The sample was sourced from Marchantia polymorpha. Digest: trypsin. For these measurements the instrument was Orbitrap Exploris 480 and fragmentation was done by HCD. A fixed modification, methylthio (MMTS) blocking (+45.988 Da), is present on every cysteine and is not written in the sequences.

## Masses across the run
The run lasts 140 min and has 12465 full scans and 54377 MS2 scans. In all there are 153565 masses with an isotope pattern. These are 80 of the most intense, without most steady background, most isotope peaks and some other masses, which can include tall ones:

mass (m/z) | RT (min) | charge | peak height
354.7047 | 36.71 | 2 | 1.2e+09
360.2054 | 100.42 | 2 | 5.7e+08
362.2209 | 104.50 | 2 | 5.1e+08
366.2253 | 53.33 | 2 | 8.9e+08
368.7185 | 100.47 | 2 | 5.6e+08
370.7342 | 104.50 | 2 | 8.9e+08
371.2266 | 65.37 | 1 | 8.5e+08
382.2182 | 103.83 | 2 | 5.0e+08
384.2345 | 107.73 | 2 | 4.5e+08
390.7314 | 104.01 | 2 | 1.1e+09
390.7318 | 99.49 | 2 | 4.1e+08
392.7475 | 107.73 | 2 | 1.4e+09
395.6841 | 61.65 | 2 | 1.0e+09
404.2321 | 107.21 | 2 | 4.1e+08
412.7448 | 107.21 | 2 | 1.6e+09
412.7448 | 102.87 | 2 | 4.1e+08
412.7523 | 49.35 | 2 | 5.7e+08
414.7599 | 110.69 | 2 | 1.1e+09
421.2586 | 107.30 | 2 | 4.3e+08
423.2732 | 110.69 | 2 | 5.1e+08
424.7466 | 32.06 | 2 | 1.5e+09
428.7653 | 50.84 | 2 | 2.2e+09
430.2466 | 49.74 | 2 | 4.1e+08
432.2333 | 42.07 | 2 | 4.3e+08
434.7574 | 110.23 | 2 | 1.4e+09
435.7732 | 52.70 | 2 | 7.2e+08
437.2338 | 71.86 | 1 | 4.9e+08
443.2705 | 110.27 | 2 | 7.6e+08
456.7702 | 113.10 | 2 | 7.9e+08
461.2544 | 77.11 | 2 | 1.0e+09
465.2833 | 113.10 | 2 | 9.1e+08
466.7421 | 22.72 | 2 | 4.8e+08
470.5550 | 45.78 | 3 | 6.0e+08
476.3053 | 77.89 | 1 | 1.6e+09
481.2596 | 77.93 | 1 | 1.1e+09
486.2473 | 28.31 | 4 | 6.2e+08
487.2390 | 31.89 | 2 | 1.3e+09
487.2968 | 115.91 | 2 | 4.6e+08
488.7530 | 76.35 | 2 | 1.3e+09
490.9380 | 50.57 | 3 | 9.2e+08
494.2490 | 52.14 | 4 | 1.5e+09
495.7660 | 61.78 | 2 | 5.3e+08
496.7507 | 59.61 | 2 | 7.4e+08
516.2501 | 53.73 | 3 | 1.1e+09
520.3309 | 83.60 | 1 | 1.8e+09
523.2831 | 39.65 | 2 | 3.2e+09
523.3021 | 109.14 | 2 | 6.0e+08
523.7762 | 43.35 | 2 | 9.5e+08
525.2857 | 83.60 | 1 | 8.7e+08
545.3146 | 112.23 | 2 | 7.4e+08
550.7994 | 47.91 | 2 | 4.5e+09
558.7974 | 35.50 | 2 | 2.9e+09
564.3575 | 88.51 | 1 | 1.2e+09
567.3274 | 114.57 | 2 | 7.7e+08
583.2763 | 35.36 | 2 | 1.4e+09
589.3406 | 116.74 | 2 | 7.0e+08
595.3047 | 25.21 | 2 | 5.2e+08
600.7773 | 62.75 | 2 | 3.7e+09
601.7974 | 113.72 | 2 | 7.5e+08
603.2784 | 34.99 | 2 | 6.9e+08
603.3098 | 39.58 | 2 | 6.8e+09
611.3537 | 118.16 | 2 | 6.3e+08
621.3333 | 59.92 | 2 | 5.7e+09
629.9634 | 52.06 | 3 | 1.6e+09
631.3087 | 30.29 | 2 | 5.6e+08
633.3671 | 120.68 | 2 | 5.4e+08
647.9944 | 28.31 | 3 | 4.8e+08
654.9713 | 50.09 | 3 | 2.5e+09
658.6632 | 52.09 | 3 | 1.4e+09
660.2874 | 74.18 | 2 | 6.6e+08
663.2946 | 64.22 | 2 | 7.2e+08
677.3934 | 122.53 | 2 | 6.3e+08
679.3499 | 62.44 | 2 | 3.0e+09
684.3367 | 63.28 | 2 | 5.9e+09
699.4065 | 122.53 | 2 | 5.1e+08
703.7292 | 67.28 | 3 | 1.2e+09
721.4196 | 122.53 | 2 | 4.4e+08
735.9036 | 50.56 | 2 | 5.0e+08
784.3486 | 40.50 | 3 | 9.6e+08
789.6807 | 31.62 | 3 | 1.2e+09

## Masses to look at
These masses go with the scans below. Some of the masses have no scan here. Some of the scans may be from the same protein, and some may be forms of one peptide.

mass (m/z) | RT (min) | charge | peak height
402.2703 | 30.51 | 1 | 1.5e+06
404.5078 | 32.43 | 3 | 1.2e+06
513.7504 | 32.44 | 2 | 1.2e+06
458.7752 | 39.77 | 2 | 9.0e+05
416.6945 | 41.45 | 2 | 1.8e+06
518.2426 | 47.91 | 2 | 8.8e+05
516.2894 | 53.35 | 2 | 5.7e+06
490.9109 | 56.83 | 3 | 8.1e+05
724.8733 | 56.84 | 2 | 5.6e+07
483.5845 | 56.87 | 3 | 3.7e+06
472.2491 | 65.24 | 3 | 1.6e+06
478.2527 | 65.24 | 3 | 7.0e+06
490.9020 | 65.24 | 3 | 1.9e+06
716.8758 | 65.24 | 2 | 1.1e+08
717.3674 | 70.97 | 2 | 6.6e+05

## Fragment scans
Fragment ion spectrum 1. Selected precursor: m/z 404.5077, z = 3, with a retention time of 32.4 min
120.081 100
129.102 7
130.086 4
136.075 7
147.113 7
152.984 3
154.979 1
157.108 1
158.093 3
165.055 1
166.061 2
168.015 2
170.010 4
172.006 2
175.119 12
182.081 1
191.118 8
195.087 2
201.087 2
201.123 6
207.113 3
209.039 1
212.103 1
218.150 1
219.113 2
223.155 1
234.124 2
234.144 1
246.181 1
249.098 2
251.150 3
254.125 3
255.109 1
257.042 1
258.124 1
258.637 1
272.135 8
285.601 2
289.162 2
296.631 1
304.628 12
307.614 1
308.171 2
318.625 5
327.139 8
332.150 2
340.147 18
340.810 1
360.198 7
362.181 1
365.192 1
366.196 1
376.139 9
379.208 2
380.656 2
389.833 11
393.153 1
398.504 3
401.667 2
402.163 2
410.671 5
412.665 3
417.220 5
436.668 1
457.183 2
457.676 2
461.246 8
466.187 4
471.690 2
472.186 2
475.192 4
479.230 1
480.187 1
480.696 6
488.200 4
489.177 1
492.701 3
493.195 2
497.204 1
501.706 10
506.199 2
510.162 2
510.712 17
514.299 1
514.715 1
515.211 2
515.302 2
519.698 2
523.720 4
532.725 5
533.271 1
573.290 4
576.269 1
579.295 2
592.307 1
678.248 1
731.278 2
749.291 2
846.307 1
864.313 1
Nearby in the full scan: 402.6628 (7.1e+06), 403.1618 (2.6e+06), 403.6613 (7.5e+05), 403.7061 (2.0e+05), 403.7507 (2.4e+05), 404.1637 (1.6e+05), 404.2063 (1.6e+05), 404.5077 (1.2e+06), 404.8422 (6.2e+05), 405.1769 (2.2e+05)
Assigned peaks:
F immonium: 120.081
y1: 175.119
b6++: 376.139
a2: 191.118
y2-NH3: 272.135
y3: 360.198
y9++: 532.725
y9-H2O++: 523.720
y8-H2O++: 488.200
internal LH: 251.150
parent-H2O+++: 398.504
y1-NH3: 158.093
b2: 219.113
y2: 289.162
internal AE: 201.087
y8++: 497.204
y1-H2O: 157.108
y5++: 307.614
internal LH-CO: 223.155
Peptide call: FAELHDTANR and a calcium ion in place of two protons (+37.947 Da), position not fixed by the fragments
Est. probability: 90%
From: Uncharacterized protein (AXG93_399s1250, A0A176WL04)

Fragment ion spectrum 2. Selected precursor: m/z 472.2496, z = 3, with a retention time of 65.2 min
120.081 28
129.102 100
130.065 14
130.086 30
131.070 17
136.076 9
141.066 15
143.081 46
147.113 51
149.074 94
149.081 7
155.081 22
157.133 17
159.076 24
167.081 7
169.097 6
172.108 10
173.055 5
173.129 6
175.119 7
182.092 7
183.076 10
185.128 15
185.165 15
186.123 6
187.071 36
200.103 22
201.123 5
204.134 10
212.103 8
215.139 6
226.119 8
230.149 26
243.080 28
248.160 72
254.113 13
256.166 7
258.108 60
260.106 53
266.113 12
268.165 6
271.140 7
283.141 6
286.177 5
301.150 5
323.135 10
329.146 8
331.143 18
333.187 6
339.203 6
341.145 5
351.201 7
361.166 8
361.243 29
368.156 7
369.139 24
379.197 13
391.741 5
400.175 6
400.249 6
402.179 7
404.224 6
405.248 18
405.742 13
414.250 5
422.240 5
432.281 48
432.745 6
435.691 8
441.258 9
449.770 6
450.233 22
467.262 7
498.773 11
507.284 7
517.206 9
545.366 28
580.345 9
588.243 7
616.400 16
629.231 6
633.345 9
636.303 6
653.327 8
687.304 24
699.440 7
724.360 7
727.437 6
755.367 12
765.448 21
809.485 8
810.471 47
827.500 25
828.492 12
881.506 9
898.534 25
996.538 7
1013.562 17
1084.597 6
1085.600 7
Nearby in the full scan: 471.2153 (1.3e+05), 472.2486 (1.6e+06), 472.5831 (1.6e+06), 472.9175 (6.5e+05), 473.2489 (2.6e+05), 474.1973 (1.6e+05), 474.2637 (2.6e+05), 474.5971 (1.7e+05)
Assigned peaks:
y1-H2O: 129.102
y2: 248.160
internal AAD: 258.108
b2: 260.106
y1: 147.113
y4: 432.281
y8-NH3: 810.471
y1-NH3: 130.086
y3: 361.243
b2-NH3: 243.080
y5: 545.366
y2-H2O: 230.149
y9: 898.534
y8: 827.500
b3: 331.143
y8-H2O++: 405.248
y10: 1013.562
y6: 616.400
y8-NH3++: 405.742
y10-NH3++: 498.773
b5: 517.206
y13-H2O++: 633.345
y9-NH3++: 441.258
y9-NH3: 881.506
y8-H2O: 809.485
internal AADA: 329.146
y10-NH3: 996.538
internal ALA: 256.166
b4: 402.179
y11 isotope: 1085.600
y10++: 507.284
internal QAA: 271.140
y7: 699.440
b6: 588.243
internal T(-h2o)AL: 268.165
internal T(-h2o)ALA: 339.203
y9++: 449.770
internal AQT(-h2o): 283.141
y11: 1084.597
internal AIT: 286.177
y8++: 414.250
Peptide call: MQAADAQT(-h2o)ALAITK
Est. probability: 90%
From: Uncharacterized protein (AXG93_399s1250, A0A176WL04)

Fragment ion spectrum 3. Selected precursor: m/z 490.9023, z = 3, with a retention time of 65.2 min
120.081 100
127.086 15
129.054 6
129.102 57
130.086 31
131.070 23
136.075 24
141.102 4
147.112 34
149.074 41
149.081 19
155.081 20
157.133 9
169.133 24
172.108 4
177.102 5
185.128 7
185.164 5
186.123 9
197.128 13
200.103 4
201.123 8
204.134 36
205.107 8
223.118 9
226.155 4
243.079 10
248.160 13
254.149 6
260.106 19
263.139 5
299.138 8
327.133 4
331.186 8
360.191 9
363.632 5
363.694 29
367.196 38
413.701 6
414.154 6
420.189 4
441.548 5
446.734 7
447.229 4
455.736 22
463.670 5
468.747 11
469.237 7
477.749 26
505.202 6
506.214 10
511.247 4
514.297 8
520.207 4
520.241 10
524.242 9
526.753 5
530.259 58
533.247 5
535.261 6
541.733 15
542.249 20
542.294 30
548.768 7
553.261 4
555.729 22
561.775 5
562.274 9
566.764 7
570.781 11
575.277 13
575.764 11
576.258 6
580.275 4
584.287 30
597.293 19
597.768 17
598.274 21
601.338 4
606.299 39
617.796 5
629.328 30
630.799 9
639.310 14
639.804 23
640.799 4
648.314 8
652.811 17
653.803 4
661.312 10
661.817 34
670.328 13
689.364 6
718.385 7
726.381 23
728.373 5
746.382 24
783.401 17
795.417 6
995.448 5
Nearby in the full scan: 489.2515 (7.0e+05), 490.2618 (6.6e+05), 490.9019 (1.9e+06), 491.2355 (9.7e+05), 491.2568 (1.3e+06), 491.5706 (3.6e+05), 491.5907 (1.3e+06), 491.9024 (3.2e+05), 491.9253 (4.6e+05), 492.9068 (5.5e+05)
Assigned peaks: -
Peptide call: not identified

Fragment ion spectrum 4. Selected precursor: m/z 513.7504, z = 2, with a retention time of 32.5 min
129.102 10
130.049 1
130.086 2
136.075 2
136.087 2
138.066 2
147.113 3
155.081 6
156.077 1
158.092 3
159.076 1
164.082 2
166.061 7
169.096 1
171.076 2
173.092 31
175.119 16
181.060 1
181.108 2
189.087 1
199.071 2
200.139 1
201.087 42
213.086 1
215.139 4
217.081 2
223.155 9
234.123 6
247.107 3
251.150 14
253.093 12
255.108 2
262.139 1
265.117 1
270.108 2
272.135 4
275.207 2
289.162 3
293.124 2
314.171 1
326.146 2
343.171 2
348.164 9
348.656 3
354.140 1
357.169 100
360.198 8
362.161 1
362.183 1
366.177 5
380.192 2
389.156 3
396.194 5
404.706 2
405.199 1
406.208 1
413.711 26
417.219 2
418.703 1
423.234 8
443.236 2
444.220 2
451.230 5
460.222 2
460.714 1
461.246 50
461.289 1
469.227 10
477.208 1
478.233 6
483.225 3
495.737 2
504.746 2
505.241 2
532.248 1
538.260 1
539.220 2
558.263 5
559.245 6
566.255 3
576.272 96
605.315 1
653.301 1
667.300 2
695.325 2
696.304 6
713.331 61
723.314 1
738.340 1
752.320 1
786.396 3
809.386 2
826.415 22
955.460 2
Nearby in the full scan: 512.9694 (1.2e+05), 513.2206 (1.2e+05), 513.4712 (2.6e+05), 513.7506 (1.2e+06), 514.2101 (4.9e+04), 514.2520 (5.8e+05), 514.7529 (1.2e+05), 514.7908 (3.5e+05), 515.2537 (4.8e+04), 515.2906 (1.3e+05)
Compared with scan 1, the neutral mass is about 185.02 Da lighter. The two peak together, so the shorter may have broken off the longer in the ion source. Shared peaks include scan 1's y1, y2 and y3.
Assigned peaks:
y6++: 357.169
y5: 576.272
y6: 713.331
y4: 461.246
b2: 201.087
a2: 173.092
y7++: 413.711
y7: 826.415
y1: 175.119
internal LH: 251.150
internal HD: 253.093
y8-H2O++: 469.227
y6-H2O++: 348.164
internal LH-CO: 223.155
a4: 423.234
y3: 360.198
y5-NH3: 559.245
y8++: 478.233
y6-NH3: 696.304
internal LHD: 366.177
b4: 451.230
y5-H2O: 558.263
y2-NH3: 272.135
b5: 566.255
y6-NH3++: 348.656
y2: 289.162
y1-NH3: 158.092
internal DT: 217.081
y6-H2O: 695.325
y7-H2O++: 404.706
internal ELH: 380.192
b6: 667.300
y4-NH3: 444.220
parent-NH3++: 505.241
y8: 955.460
y4-H2O: 443.236
internal DT-H2O: 199.071
y7-NH3: 809.386
parent-H2O++: 504.746
y3-NH3: 343.171
b3: 314.171
internal HDT: 354.140
internal ELH-H2O: 362.183
y7-NH3++: 405.199
internal DT-CO: 189.087
b7: 738.340
a5: 538.260
Peptide call: AELHDTANR
Est. probability: 99%
From: Uncharacterized protein (AXG93_399s1250, A0A176WL04)

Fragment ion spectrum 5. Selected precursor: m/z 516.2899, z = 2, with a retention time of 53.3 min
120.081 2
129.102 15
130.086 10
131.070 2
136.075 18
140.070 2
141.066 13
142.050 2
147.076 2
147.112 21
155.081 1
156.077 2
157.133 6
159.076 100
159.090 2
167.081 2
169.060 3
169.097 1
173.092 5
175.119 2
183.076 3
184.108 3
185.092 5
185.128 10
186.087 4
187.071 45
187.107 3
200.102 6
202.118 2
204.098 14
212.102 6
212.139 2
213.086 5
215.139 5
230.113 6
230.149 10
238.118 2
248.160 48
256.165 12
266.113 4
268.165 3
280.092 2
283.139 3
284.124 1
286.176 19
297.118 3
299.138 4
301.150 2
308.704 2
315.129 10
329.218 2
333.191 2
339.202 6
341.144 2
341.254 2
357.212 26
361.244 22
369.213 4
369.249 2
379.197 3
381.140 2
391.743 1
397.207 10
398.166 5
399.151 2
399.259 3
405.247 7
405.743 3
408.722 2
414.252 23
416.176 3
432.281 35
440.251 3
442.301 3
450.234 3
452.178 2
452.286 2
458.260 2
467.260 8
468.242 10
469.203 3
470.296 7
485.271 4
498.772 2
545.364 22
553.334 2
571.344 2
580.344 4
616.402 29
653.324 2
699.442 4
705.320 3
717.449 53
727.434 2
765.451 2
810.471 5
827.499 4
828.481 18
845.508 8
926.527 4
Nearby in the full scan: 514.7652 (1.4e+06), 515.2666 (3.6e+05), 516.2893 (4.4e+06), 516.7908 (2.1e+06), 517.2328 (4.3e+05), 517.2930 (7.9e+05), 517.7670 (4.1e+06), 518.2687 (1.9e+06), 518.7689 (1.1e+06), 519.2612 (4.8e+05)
Relative to scan 2, this peptide measures about 383.16 Da lighter. Shared peaks include that scan's y1, y2, y3, y4, y5 and y6.
Assigned peaks:
a2: 159.076
y7: 717.449
y2: 248.160
b2: 187.071
y4: 432.281
y6: 616.402
internal TALA: 357.212
y8-H2O++: 414.252
y3: 361.244
y5: 545.364
y1: 147.112
internal TAL: 286.176
y8-NH3: 828.481
y1-H2O: 129.102
internal ALA: 256.165
y1-NH3: 130.086
internal AL: 185.128
b3: 315.129
y2-H2O: 230.149
y8: 845.508
internal QT: 230.113
internal AL-CO: 157.133
internal AQ: 200.102
internal QT-H2O: 212.102
internal TA: 173.092
b4-H2O: 398.166
internal IT: 215.139
y8-H2O: 827.499
y7-H2O: 699.442
b5-H2O: 469.203
internal AQT-H2O: 283.139
internal TAL-H2O: 268.165
b2-H2O: 169.060
b3-H2O: 297.118
b4: 416.176
internal LAIT: 399.259
internal ALAI: 369.249
internal AQT: 301.150
internal QT-CO: 202.118
y6++: 308.704
b7-H2O: 653.324
b4-NH3: 399.151
internal TA-H2O: 155.081
Peptide call: DAQTALAITK
Est. probability: 99%
From: Uncharacterized protein (AXG93_399s1250, A0A176WL04)

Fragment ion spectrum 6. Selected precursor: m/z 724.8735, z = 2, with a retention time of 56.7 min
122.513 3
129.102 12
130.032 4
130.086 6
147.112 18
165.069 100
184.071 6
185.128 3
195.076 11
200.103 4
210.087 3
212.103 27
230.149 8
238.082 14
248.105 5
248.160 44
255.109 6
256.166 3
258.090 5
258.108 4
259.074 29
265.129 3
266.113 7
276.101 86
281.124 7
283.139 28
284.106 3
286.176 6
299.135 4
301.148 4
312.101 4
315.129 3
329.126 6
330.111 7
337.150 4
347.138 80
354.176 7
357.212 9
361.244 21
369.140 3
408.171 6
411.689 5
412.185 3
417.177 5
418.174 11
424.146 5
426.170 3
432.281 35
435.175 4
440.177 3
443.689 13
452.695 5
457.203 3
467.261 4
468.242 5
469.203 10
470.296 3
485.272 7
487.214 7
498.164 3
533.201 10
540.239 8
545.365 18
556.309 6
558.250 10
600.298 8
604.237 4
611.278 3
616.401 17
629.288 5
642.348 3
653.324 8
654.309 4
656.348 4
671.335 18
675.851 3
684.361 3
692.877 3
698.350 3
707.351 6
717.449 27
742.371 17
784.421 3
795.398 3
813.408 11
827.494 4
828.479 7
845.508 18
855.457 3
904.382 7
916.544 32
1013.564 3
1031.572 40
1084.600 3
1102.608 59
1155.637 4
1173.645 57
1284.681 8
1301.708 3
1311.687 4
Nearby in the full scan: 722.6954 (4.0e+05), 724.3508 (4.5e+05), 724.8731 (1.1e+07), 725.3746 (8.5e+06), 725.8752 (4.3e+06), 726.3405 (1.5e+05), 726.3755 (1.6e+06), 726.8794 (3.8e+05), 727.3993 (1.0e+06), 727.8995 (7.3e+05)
Relative to scan 2, the neutral mass is about 34.01 Da heavier. Recurring here: scan 2's y1, y2, y3, y4, y5 and y6.
Assigned peaks:
b2: 276.101
b3: 347.138
y11: 1102.608
y12: 1173.645
y2: 248.160
y10: 1031.572
y4: 432.281
y9: 916.544
b2-NH3: 259.074
b3-CH4SO: 283.139
y7: 717.449
b2-CH4SO: 212.103
y3: 361.244
y5: 545.365
y1: 147.112
y8: 845.508
y6: 616.401
y1-H2O: 129.102
b4: 418.174
b5-CH4SO: 469.203
b5: 533.201
internal TALA: 357.212
y2-H2O: 230.149
b6-CH4SO: 540.239
y13-NH3: 1284.681
y8-NH3: 828.479
b4-CH4SO: 354.176
b3-NH3: 330.111
b9: 904.382
b3-H2O: 329.126
internal TAL: 286.176
y1-NH3: 130.086
b2-H2O: 258.090
a2: 248.105
b6: 604.237
internal AAD: 258.108
internal QA: 200.103
internal AQT: 301.148
y8-H2O: 827.494
y12-H2O: 1155.637
parent-CH4SO++: 692.877
internal ALA: 256.166
internal DAQ: 315.129
y13: 1301.708
y13-H2O++: 642.348
internal AL: 185.128
y10-H2O: 1013.564
y11-H2O: 1084.600
Peptide call: M(ox)QAADAQTALAITK
Est. probability: 99%
From: Uncharacterized protein (AXG93_399s1250, A0A176WL04)

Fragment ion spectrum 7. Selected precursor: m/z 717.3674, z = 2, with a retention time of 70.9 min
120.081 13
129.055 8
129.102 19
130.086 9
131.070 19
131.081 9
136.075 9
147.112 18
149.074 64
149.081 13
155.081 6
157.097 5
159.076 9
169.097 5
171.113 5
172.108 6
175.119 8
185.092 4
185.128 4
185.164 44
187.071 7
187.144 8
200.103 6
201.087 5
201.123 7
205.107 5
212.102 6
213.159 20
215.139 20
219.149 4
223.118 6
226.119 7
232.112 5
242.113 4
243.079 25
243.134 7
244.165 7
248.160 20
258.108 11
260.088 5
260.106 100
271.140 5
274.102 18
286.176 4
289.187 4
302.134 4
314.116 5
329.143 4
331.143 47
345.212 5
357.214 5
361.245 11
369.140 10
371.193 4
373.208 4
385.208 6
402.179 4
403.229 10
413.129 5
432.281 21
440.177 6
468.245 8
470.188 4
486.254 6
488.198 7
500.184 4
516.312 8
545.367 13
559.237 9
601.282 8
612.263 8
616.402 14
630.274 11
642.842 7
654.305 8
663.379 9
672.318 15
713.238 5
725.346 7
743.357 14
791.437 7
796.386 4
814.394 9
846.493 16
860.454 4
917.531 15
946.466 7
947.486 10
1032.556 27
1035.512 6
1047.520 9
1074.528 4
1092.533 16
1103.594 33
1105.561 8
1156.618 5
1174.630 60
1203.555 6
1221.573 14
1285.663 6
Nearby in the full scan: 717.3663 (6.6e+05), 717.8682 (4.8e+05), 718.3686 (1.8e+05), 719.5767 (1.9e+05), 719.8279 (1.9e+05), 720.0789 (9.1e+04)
Against scan 6, the neutral mass is about 15.01 Da lighter. Shared peaks include that scan's y1, y2, y3, y4, y5 and y6.
Assigned peaks:
b2: 260.106
y12: 1174.630
b3: 331.143
y11: 1103.594
y10: 1032.556
b2-NH3: 243.079
y4: 432.281
y2: 248.160
y1-H2O: 129.102
y1: 147.112
y8: 846.493
y9: 917.531
y6: 616.402
y5: 545.367
internal AAD: 258.108
y3: 361.245
y1-NH3: 130.086
y13-H2O++: 642.842
y13-NH3: 1285.663
internal TALA: 357.214
y12-H2O: 1156.618
b3-NH3: 314.116
a2: 232.112
internal QAA: 271.140
internal TAL: 286.176
internal AQ(deam)T: 302.134
b5-NH3: 500.184
internal AADA: 329.143
b4: 402.179
Peptide call: MQAADAQ(deam)TALAITK
Est. probability: 98%
From: Uncharacterized protein (AXG93_399s1250, A0A176WL04)

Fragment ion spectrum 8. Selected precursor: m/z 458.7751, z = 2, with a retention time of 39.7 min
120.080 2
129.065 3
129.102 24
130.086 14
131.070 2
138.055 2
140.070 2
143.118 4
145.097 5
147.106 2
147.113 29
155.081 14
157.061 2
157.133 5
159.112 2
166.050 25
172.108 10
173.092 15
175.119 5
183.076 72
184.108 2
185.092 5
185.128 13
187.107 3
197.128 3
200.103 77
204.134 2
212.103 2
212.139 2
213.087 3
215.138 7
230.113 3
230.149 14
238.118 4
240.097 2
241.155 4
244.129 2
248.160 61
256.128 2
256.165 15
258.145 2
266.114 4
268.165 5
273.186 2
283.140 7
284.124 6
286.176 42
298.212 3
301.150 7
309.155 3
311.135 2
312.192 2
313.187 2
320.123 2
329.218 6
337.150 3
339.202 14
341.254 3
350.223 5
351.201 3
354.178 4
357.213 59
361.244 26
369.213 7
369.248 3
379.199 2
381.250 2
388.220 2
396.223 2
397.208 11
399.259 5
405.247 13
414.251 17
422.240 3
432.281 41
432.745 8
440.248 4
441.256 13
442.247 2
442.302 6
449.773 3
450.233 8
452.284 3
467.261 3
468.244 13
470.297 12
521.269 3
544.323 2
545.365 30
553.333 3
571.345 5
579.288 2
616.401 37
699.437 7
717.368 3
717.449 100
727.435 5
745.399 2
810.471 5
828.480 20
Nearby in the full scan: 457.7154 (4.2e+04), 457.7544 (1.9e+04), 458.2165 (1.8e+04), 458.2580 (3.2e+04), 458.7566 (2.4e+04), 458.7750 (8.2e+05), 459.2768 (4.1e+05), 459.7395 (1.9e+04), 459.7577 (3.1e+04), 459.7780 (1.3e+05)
Relative to scan 5, this peptide measures about 115.03 Da lighter. Recurring here: scan 5's y1, y2, y3, y4, y5, y6 and y7. Shifted by that mass: that scan's b3 to 200.103 (b2 here), b4 to 301.150 (b3 here).
Assigned peaks:
y7: 717.449
b2: 200.103
b2-NH3: 183.076
y2: 248.160
internal TALA: 357.213
internal TAL: 286.176
y4: 432.281
y6: 616.401
y5: 545.365
y1: 147.113
y3: 361.244
y1-H2O: 129.102
y8-NH3: 828.480
y8-H2O++: 414.251
internal ALA: 256.165
internal TA: 173.092
internal TA-H2O: 155.081
y2-H2O: 230.149
y1-NH3: 130.086
b5-NH3: 468.244
internal AL: 185.128
a2: 172.108
internal IT: 215.138
b3: 301.150
y7-H2O: 699.437
b3-H2O: 283.140
b3-NH3: 284.124
internal TAL-H2O: 268.165
internal AL-CO: 157.133
internal LAIT: 399.259
y7-H2O++: 350.223
internal TA-CO: 145.097
b4-H2O: 354.178
parent-H2O++: 449.773
b5-H2O: 467.261
internal IT-H2O: 197.128
internal ALAI: 369.248
internal QT: 230.113
internal LAI: 298.212
internal QT-H2O: 212.103
y5++: 273.186
Peptide call: AQTALAITK
Est. probability: 99%
From: Uncharacterized protein (AXG93_399s1250, A0A176WL04)

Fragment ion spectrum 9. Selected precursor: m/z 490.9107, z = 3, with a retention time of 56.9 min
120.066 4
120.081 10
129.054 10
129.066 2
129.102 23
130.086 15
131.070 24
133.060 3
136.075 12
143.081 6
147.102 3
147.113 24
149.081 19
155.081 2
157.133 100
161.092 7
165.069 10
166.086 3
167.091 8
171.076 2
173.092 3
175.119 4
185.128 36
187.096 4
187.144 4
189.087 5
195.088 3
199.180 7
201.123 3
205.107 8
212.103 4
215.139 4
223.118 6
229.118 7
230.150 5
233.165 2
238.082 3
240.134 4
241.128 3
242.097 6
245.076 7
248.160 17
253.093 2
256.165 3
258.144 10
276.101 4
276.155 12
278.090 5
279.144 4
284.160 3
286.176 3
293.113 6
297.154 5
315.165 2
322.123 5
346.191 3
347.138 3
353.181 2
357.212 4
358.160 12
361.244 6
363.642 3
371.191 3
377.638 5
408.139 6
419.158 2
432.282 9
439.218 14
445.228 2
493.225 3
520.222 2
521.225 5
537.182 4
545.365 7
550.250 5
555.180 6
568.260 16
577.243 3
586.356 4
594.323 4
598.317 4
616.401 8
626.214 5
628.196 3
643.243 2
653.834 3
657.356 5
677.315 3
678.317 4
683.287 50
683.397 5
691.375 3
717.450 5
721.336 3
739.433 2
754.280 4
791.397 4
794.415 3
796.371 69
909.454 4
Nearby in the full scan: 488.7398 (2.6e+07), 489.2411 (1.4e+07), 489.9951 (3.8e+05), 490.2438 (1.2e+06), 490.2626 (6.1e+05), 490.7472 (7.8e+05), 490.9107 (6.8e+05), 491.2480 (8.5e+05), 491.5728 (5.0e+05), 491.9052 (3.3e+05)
Against scan 6, the neutral mass is about 21.98 Da heavier. The peaks in common include scan 6's b3, y1, y2, y3, y4, y5, y6 and y7. Shifted by that mass: that scan's b5 to 555.180.
Assigned peaks:
y1: 147.113
y1-H2O: 129.102
y2: 248.160
y1-NH3: 130.086
y4: 432.282
y6: 616.401
y5: 545.365
b5: 555.180
y3: 361.244
y7: 717.450
y2-H2O: 230.150
y12++: 598.317
b2-CH4SO: 212.103
b7: 754.280
b2: 276.101
y13-NH3++: 653.834
b3: 347.138
Peptide call: M(ox)QAADAQTALAITK and a sodium ion in place of a proton (+21.982 Da), position not fixed by the fragments
Est. probability: 90%
From: Uncharacterized protein (AXG93_399s1250, A0A176WL04)

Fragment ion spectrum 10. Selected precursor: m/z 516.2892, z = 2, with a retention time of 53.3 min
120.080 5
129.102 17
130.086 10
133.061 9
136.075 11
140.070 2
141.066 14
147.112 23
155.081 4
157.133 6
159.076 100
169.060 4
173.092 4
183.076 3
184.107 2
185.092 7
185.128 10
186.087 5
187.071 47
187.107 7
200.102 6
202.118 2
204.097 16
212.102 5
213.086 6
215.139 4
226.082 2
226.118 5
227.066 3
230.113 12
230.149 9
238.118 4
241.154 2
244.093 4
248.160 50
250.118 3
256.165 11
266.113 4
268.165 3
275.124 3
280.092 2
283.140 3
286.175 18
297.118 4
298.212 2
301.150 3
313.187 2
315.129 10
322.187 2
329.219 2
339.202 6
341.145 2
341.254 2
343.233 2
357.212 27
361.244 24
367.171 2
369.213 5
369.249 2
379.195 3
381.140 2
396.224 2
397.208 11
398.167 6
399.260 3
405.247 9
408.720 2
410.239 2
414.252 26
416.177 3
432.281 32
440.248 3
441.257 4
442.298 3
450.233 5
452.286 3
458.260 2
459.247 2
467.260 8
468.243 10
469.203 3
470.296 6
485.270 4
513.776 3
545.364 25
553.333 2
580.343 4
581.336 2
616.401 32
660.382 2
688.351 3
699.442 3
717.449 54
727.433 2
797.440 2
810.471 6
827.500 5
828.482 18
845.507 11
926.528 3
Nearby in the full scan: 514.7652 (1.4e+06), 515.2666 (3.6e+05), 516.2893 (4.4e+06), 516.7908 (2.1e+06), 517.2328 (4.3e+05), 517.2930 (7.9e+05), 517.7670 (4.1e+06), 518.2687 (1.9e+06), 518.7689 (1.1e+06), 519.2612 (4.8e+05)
The same precursor as scan 5 and at about the same time. Shared peaks include that scan's y1, y2, y3, y4, y5, y6, y7 and y8.
Assigned peaks:
a2: 159.076
y7: 717.449
y2: 248.160
b2: 187.071
y6: 616.401
y4: 432.281
internal TALA: 357.212
y8-H2O++: 414.252
y5: 545.364
y3: 361.244
y1: 147.112
y8-NH3: 828.482
internal TAL: 286.175
y1-H2O: 129.102
internal QT: 230.113
y8: 845.507
internal ALA: 256.165
internal AL: 185.128
b3: 315.129
y1-NH3: 130.086
y2-H2O: 230.149
internal AL-CO: 157.133
b4-H2O: 398.167
internal AQ: 200.102
internal QT-H2O: 212.102
y8-H2O: 827.500
internal IT: 215.139
internal TA: 173.092
b2-H2O: 169.060
internal TA-H2O: 155.081
b3-H2O: 297.118
internal LAIT: 399.260
internal TAL-H2O: 268.165
b5-H2O: 469.203
b4: 416.177
internal AQT-H2O: 283.140
internal AQT: 301.150
y7-H2O: 699.442
internal QT-CO: 202.118
internal LAI: 298.212
internal ALAI: 369.249
y3-H2O: 343.233
Peptide call: DAQTALAITK
Est. probability: 99%
From: Uncharacterized protein (AXG93_399s1250, A0A176WL04)

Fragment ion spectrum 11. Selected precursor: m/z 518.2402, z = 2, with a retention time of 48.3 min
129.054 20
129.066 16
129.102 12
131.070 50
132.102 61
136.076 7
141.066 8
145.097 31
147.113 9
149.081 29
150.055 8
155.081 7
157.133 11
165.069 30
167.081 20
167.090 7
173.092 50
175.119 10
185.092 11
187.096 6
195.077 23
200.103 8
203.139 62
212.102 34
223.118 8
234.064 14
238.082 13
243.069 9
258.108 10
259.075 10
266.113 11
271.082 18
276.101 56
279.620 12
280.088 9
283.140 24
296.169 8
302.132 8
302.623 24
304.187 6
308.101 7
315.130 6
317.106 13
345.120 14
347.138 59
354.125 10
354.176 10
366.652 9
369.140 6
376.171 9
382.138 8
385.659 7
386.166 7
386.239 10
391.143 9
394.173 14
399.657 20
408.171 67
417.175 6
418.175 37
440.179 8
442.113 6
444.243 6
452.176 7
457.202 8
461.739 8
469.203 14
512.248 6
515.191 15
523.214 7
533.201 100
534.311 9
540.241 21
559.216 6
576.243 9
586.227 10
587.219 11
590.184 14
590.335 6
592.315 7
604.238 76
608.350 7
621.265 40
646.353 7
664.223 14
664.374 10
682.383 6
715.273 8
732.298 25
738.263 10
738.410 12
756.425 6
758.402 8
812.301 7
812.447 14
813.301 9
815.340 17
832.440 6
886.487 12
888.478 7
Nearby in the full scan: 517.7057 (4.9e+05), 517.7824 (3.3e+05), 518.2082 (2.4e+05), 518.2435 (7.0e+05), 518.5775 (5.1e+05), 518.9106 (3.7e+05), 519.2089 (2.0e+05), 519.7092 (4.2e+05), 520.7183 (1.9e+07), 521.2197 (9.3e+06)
Against scan 6, this peptide measures about 413.27 Da lighter. Shared peaks include that scan's b2, b3, b4, b5 and b6. Shifted by that mass: that scan's y5 to 132.102 (y1 here), y6 to 203.139 (y2 here), y7 to 304.187 (y3 here).
Assigned peaks:
b5: 533.201
b6: 604.238
y2: 203.139
y1: 132.102
b3: 347.138
b2: 276.101
b4: 418.175
b2-CH4SO: 212.102
b7: 732.298
b3-CH4SO: 283.140
b6-CH4SO: 540.241
b8-H2O: 815.340
b5-H2O: 515.191
b5-CH4SO: 469.203
internal AAD: 258.108
b4-CH4SO: 354.176
b2-NH3: 259.075
b6-H2O: 586.227
a6: 576.243
b7-NH3: 715.273
internal QAAD: 386.166
internal DAQ: 315.130
y3: 304.187
Peptide call: M(ox)QAADAQTAL
Est. probability: 99%
From: Uncharacterized protein (AXG93_399s1250, A0A176WL04)

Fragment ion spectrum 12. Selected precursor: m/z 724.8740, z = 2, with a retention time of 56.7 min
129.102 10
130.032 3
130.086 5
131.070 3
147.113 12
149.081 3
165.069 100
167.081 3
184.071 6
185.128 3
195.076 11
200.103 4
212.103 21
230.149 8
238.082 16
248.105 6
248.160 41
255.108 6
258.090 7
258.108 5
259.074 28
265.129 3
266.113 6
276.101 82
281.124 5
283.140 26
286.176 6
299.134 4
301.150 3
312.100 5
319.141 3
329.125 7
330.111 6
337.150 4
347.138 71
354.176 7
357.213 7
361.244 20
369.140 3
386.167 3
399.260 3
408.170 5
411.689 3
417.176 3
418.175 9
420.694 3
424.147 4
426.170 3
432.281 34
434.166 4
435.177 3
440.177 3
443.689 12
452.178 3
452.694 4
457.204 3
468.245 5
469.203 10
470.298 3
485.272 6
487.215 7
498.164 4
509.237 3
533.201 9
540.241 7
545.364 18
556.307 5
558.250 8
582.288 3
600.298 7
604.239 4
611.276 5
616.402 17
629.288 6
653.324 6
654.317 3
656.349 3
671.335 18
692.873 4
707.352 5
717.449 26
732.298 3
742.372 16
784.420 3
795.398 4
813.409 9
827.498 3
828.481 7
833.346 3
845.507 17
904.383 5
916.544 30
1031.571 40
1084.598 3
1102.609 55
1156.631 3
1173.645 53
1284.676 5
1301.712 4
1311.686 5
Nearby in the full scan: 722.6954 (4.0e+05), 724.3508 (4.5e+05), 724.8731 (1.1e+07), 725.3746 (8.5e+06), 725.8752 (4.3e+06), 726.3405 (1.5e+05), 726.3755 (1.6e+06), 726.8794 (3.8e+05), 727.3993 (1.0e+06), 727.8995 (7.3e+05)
Same precursor as scan 6 and at about the same time. Shared peaks include that scan's y6, y7, y8, y9, y10, y11, y12 and y13.
Assigned peaks:
b2: 276.101
b3: 347.138
y11: 1102.609
y12: 1173.645
y2: 248.160
y10: 1031.571
y4: 432.281
y9: 916.544
b2-NH3: 259.074
y7: 717.449
b3-CH4SO: 283.140
b2-CH4SO: 212.103
y3: 361.244
y5: 545.364
y8: 845.507
y6: 616.402
y1: 147.113
y1-H2O: 129.102
b5-CH4SO: 469.203
b5: 533.201
b4: 418.175
y2-H2O: 230.149
y8-NH3: 828.481
internal TALA: 357.213
b6-CH4SO: 540.241
b2-H2O: 258.090
b3-H2O: 329.125
b4-CH4SO: 354.176
internal TAL: 286.176
a2: 248.105
b3-NH3: 330.111
internal AAD: 258.108
y1-NH3: 130.086
b9: 904.383
y13-NH3: 1284.676
internal QA: 200.103
parent-CH4SO++: 692.873
y13: 1301.712
b6: 604.239
internal AL: 185.128
internal AQT: 301.150
y11-H2O: 1084.598
y8-H2O: 827.498
b8: 833.346
internal QAAD: 386.167
a3: 319.141
internal LAIT: 399.260
b7: 732.298
Peptide call: M(ox)QAADAQTALAITK
Est. probability: 99%
From: Uncharacterized protein (AXG93_399s1250, A0A176WL04)

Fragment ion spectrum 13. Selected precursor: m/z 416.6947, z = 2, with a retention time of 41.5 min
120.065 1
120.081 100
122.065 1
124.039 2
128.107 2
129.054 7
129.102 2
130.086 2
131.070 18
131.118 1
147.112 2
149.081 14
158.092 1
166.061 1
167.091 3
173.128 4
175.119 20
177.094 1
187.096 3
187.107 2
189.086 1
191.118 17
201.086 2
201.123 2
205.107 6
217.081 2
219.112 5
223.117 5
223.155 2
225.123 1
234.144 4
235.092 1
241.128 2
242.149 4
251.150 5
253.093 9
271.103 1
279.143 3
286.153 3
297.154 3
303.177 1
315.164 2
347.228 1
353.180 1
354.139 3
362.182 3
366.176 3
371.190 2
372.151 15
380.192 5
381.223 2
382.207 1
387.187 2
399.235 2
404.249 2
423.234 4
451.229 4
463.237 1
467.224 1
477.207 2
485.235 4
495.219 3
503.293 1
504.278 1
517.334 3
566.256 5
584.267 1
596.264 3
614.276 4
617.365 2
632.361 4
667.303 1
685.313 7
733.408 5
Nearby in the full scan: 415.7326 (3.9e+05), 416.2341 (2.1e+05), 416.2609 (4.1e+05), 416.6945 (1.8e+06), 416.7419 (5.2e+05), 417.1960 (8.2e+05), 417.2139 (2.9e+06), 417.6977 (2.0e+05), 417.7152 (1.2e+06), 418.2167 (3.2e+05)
Assigned peaks:
F immonium: 120.081
a2: 191.118
y3: 372.151
internal HD: 253.093
y6: 685.313
internal ELH: 380.192
b2: 219.112
internal LH: 251.150
internal AELH: 451.229
y5: 614.276
y4: 485.235
internal LHD: 366.176
y5-H2O: 596.264
internal ELH-H2O: 362.182
internal ELHD: 495.219
y3-H2O: 354.139
y2-H2O: 217.081
internal LH-CO: 223.155
internal AE: 201.086
y6-H2O: 667.303
y1: 120.065
y2: 235.092
y4-H2O: 467.224
Peptide call: FAELHDT
Est. probability: 99%
From: Uncharacterized protein (AXG93_399s1250, A0A176WL04)

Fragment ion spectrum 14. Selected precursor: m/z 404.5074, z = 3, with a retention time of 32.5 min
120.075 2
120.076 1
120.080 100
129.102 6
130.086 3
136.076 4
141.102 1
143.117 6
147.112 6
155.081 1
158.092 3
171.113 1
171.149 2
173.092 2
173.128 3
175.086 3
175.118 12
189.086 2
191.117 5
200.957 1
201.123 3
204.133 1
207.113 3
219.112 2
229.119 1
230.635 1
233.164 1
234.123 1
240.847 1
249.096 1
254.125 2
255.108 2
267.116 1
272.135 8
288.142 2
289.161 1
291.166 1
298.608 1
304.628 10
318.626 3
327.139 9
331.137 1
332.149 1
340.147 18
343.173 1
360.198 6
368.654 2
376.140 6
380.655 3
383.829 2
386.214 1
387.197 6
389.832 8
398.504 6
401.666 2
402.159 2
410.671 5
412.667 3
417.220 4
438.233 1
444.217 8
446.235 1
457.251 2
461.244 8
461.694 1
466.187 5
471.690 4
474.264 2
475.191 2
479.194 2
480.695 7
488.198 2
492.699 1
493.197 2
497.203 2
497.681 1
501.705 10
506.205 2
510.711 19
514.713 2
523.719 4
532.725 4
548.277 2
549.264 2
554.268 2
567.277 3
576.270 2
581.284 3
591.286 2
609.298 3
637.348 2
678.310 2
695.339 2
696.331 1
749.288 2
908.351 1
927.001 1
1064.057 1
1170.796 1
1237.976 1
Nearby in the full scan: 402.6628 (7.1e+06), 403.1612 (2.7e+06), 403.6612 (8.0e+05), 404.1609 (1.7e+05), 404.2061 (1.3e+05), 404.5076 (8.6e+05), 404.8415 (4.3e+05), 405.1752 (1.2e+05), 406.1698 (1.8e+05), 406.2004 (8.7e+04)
The same neutral mass and time as scan 1, whose b2, b6++, y2, y3, y8++ and y9++ recur. So this is probably the same peptide, although on its own this scan gives no match.
Assigned peaks: -
Peptide call: no peptide assigned

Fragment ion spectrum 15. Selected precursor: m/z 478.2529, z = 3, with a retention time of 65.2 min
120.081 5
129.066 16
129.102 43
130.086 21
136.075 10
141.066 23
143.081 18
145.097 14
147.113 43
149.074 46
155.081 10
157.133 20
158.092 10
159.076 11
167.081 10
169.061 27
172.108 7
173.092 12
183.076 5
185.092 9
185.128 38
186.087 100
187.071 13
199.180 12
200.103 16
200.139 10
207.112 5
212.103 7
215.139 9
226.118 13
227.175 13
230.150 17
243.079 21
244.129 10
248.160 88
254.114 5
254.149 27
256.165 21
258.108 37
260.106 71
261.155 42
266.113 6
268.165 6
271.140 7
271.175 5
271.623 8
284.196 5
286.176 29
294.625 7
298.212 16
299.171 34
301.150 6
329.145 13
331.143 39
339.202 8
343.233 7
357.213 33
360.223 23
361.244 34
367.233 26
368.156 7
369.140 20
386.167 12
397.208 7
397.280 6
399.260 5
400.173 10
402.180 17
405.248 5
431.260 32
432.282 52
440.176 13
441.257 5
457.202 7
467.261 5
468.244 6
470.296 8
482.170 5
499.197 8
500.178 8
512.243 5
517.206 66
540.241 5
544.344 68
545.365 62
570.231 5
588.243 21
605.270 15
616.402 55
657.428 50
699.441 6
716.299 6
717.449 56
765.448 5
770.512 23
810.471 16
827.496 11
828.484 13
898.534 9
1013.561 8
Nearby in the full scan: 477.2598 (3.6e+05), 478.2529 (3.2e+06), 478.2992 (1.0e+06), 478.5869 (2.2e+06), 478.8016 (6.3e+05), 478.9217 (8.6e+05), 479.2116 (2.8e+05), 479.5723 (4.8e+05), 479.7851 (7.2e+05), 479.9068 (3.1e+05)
Compared with scan 7, this peptide measures about 0.98 Da lighter. Recurring here: scan 7's b3, b4, y1, y2, y3, y4, y5 and y6.
Assigned peaks:
y2: 248.160
b2: 260.106
b5: 517.206
y5: 545.365
y7: 717.449
y6: 616.402
y4: 432.282
y1: 147.113
y1-H2O: 129.102
b3: 331.143
internal AAD: 258.108
y3: 361.244
internal TALA: 357.213
internal TAL: 286.176
internal ALA: 256.165
y1-NH3: 130.086
b6: 588.243
b2-NH3: 243.079
y2-H2O: 230.150
b4: 402.180
internal LAI: 298.212
internal AADA: 329.145
y8-NH3: 828.484
internal QAAD: 386.167
y8-H2O: 827.496
y9-H2O: 898.534
y10-H2O: 1013.561
b5-NH3: 500.178
b5-H2O: 499.197
internal QAA: 271.140
y3-H2O: 343.233
b7: 716.299
internal AQT: 301.150
internal TAL-H2O: 268.165
y7-H2O: 699.441
b6-H2O: 570.231
internal LAIT: 399.260
Peptide call: MQAADAQTALAITK
Est. probability: 99%
From: Uncharacterized protein (AXG93_399s1250, A0A176WL04)
Likely co-fragmented peptide: ANLLLAVNK/2 at m/z 478.30, with b2 186.087, y2 261.155, b3 299.171, y3 360.223, y4 431.260, y5 544.344, y6 657.428, y7 770.512

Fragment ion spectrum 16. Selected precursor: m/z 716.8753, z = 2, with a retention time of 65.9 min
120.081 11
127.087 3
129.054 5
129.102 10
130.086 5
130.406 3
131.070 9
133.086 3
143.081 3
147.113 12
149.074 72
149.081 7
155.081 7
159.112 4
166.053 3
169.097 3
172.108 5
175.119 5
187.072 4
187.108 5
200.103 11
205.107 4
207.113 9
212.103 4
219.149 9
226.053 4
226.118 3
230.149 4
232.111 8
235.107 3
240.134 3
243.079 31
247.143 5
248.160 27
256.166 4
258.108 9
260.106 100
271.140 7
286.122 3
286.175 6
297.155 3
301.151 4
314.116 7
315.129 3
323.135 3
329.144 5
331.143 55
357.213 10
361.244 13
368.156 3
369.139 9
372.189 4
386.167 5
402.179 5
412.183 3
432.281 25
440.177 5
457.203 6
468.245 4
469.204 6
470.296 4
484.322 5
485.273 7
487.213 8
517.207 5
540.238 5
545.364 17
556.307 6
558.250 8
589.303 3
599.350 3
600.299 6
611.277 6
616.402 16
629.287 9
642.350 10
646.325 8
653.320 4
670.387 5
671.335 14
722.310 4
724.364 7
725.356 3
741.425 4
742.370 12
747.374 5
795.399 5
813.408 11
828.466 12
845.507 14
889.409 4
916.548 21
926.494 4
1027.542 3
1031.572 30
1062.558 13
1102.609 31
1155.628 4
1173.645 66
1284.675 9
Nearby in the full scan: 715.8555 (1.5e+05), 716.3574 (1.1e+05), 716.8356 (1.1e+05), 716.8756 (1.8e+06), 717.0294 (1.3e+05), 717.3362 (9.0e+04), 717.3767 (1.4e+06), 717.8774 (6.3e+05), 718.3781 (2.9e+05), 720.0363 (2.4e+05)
The same neutral mass as scan 15, at another charge. Shared peaks include that scan's b4, b5, y1, y2, y3, y4, y5 and y6.
Assigned peaks:
b2: 260.106
y12: 1173.645
b3: 331.143
b2-NH3: 243.079
y11: 1102.609
y10: 1031.572
y2: 248.160
y4: 432.281
y9: 916.548
y5: 545.364
y6: 616.402
y8: 845.507
y3: 361.244
y1: 147.113
internal QA: 200.103
y13-H2O++: 642.350
y1-H2O: 129.102
internal TALA: 357.213
internal AAD: 258.108
y13-NH3: 1284.675
a2: 232.111
b3-NH3: 314.116
internal QAA: 271.140
internal TAL: 286.175
internal QAAD: 386.167
y1-NH3: 130.086
internal AADA: 329.144
b4: 402.179
internal QA-CO: 172.108
b5: 517.207
y2-H2O: 230.149
y12-H2O: 1155.628
internal AD: 187.072
internal AQTA: 372.189
internal ALA: 256.166
internal AQT: 301.151
internal AA: 143.081
internal DAQ: 315.129
Peptide call: MQAADAQTALAITK
Est. probability: 99%
From: Uncharacterized protein (AXG93_399s1250, A0A176WL04)

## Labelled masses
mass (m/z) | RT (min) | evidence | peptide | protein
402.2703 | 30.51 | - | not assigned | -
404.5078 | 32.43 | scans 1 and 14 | FAELHDTANR with a calcium ion in place of two protons (+37.947 Da); the site is not settled | Uncharacterized protein (A0A176WL04)
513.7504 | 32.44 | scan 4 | AELHDTANR | Uncharacterized protein (A0A176WL04)
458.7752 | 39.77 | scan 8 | AQTALAITK | Uncharacterized protein (A0A176WL04)
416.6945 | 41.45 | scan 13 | FAELHDT | Uncharacterized protein (A0A176WL04)
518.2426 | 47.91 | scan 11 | M(ox)QAADAQTAL | Uncharacterized protein (A0A176WL04)
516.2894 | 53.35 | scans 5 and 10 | DAQTALAITK | Uncharacterized protein (A0A176WL04)
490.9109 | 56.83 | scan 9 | M(ox)QAADAQTALAITK and a sodium ion in place of a proton (+21.982 Da), position not fixed by the fragments | Uncharacterized protein (A0A176WL04)
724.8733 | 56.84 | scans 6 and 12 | M(ox)QAADAQTALAITK | Uncharacterized protein (A0A176WL04)
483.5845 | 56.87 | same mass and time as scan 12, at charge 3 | M(ox)QAADAQTALAITK | Uncharacterized protein (A0A176WL04)
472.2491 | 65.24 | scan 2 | MQAADAQT(-h2o)ALAITK | Uncharacterized protein (A0A176WL04)
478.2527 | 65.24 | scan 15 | MQAADAQTALAITK | Uncharacterized protein (A0A176WL04)
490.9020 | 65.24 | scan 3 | not assigned | -
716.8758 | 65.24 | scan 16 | MQAADAQTALAITK | Uncharacterized protein (A0A176WL04)
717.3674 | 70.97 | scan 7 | MQAADAQ(deam)TALAITK | Uncharacterized protein (A0A176WL04)

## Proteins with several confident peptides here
- Scans 1, 2, 4, 5, 6, 7, 8, 9, 10, 11, 12, 13, 15 and 16: 7 peptides of Uncharacterized protein (AXG93_399s1250, A0A176WL04). These scans cover residues 2046-2059 and 2079-2088 of its 2243 residues.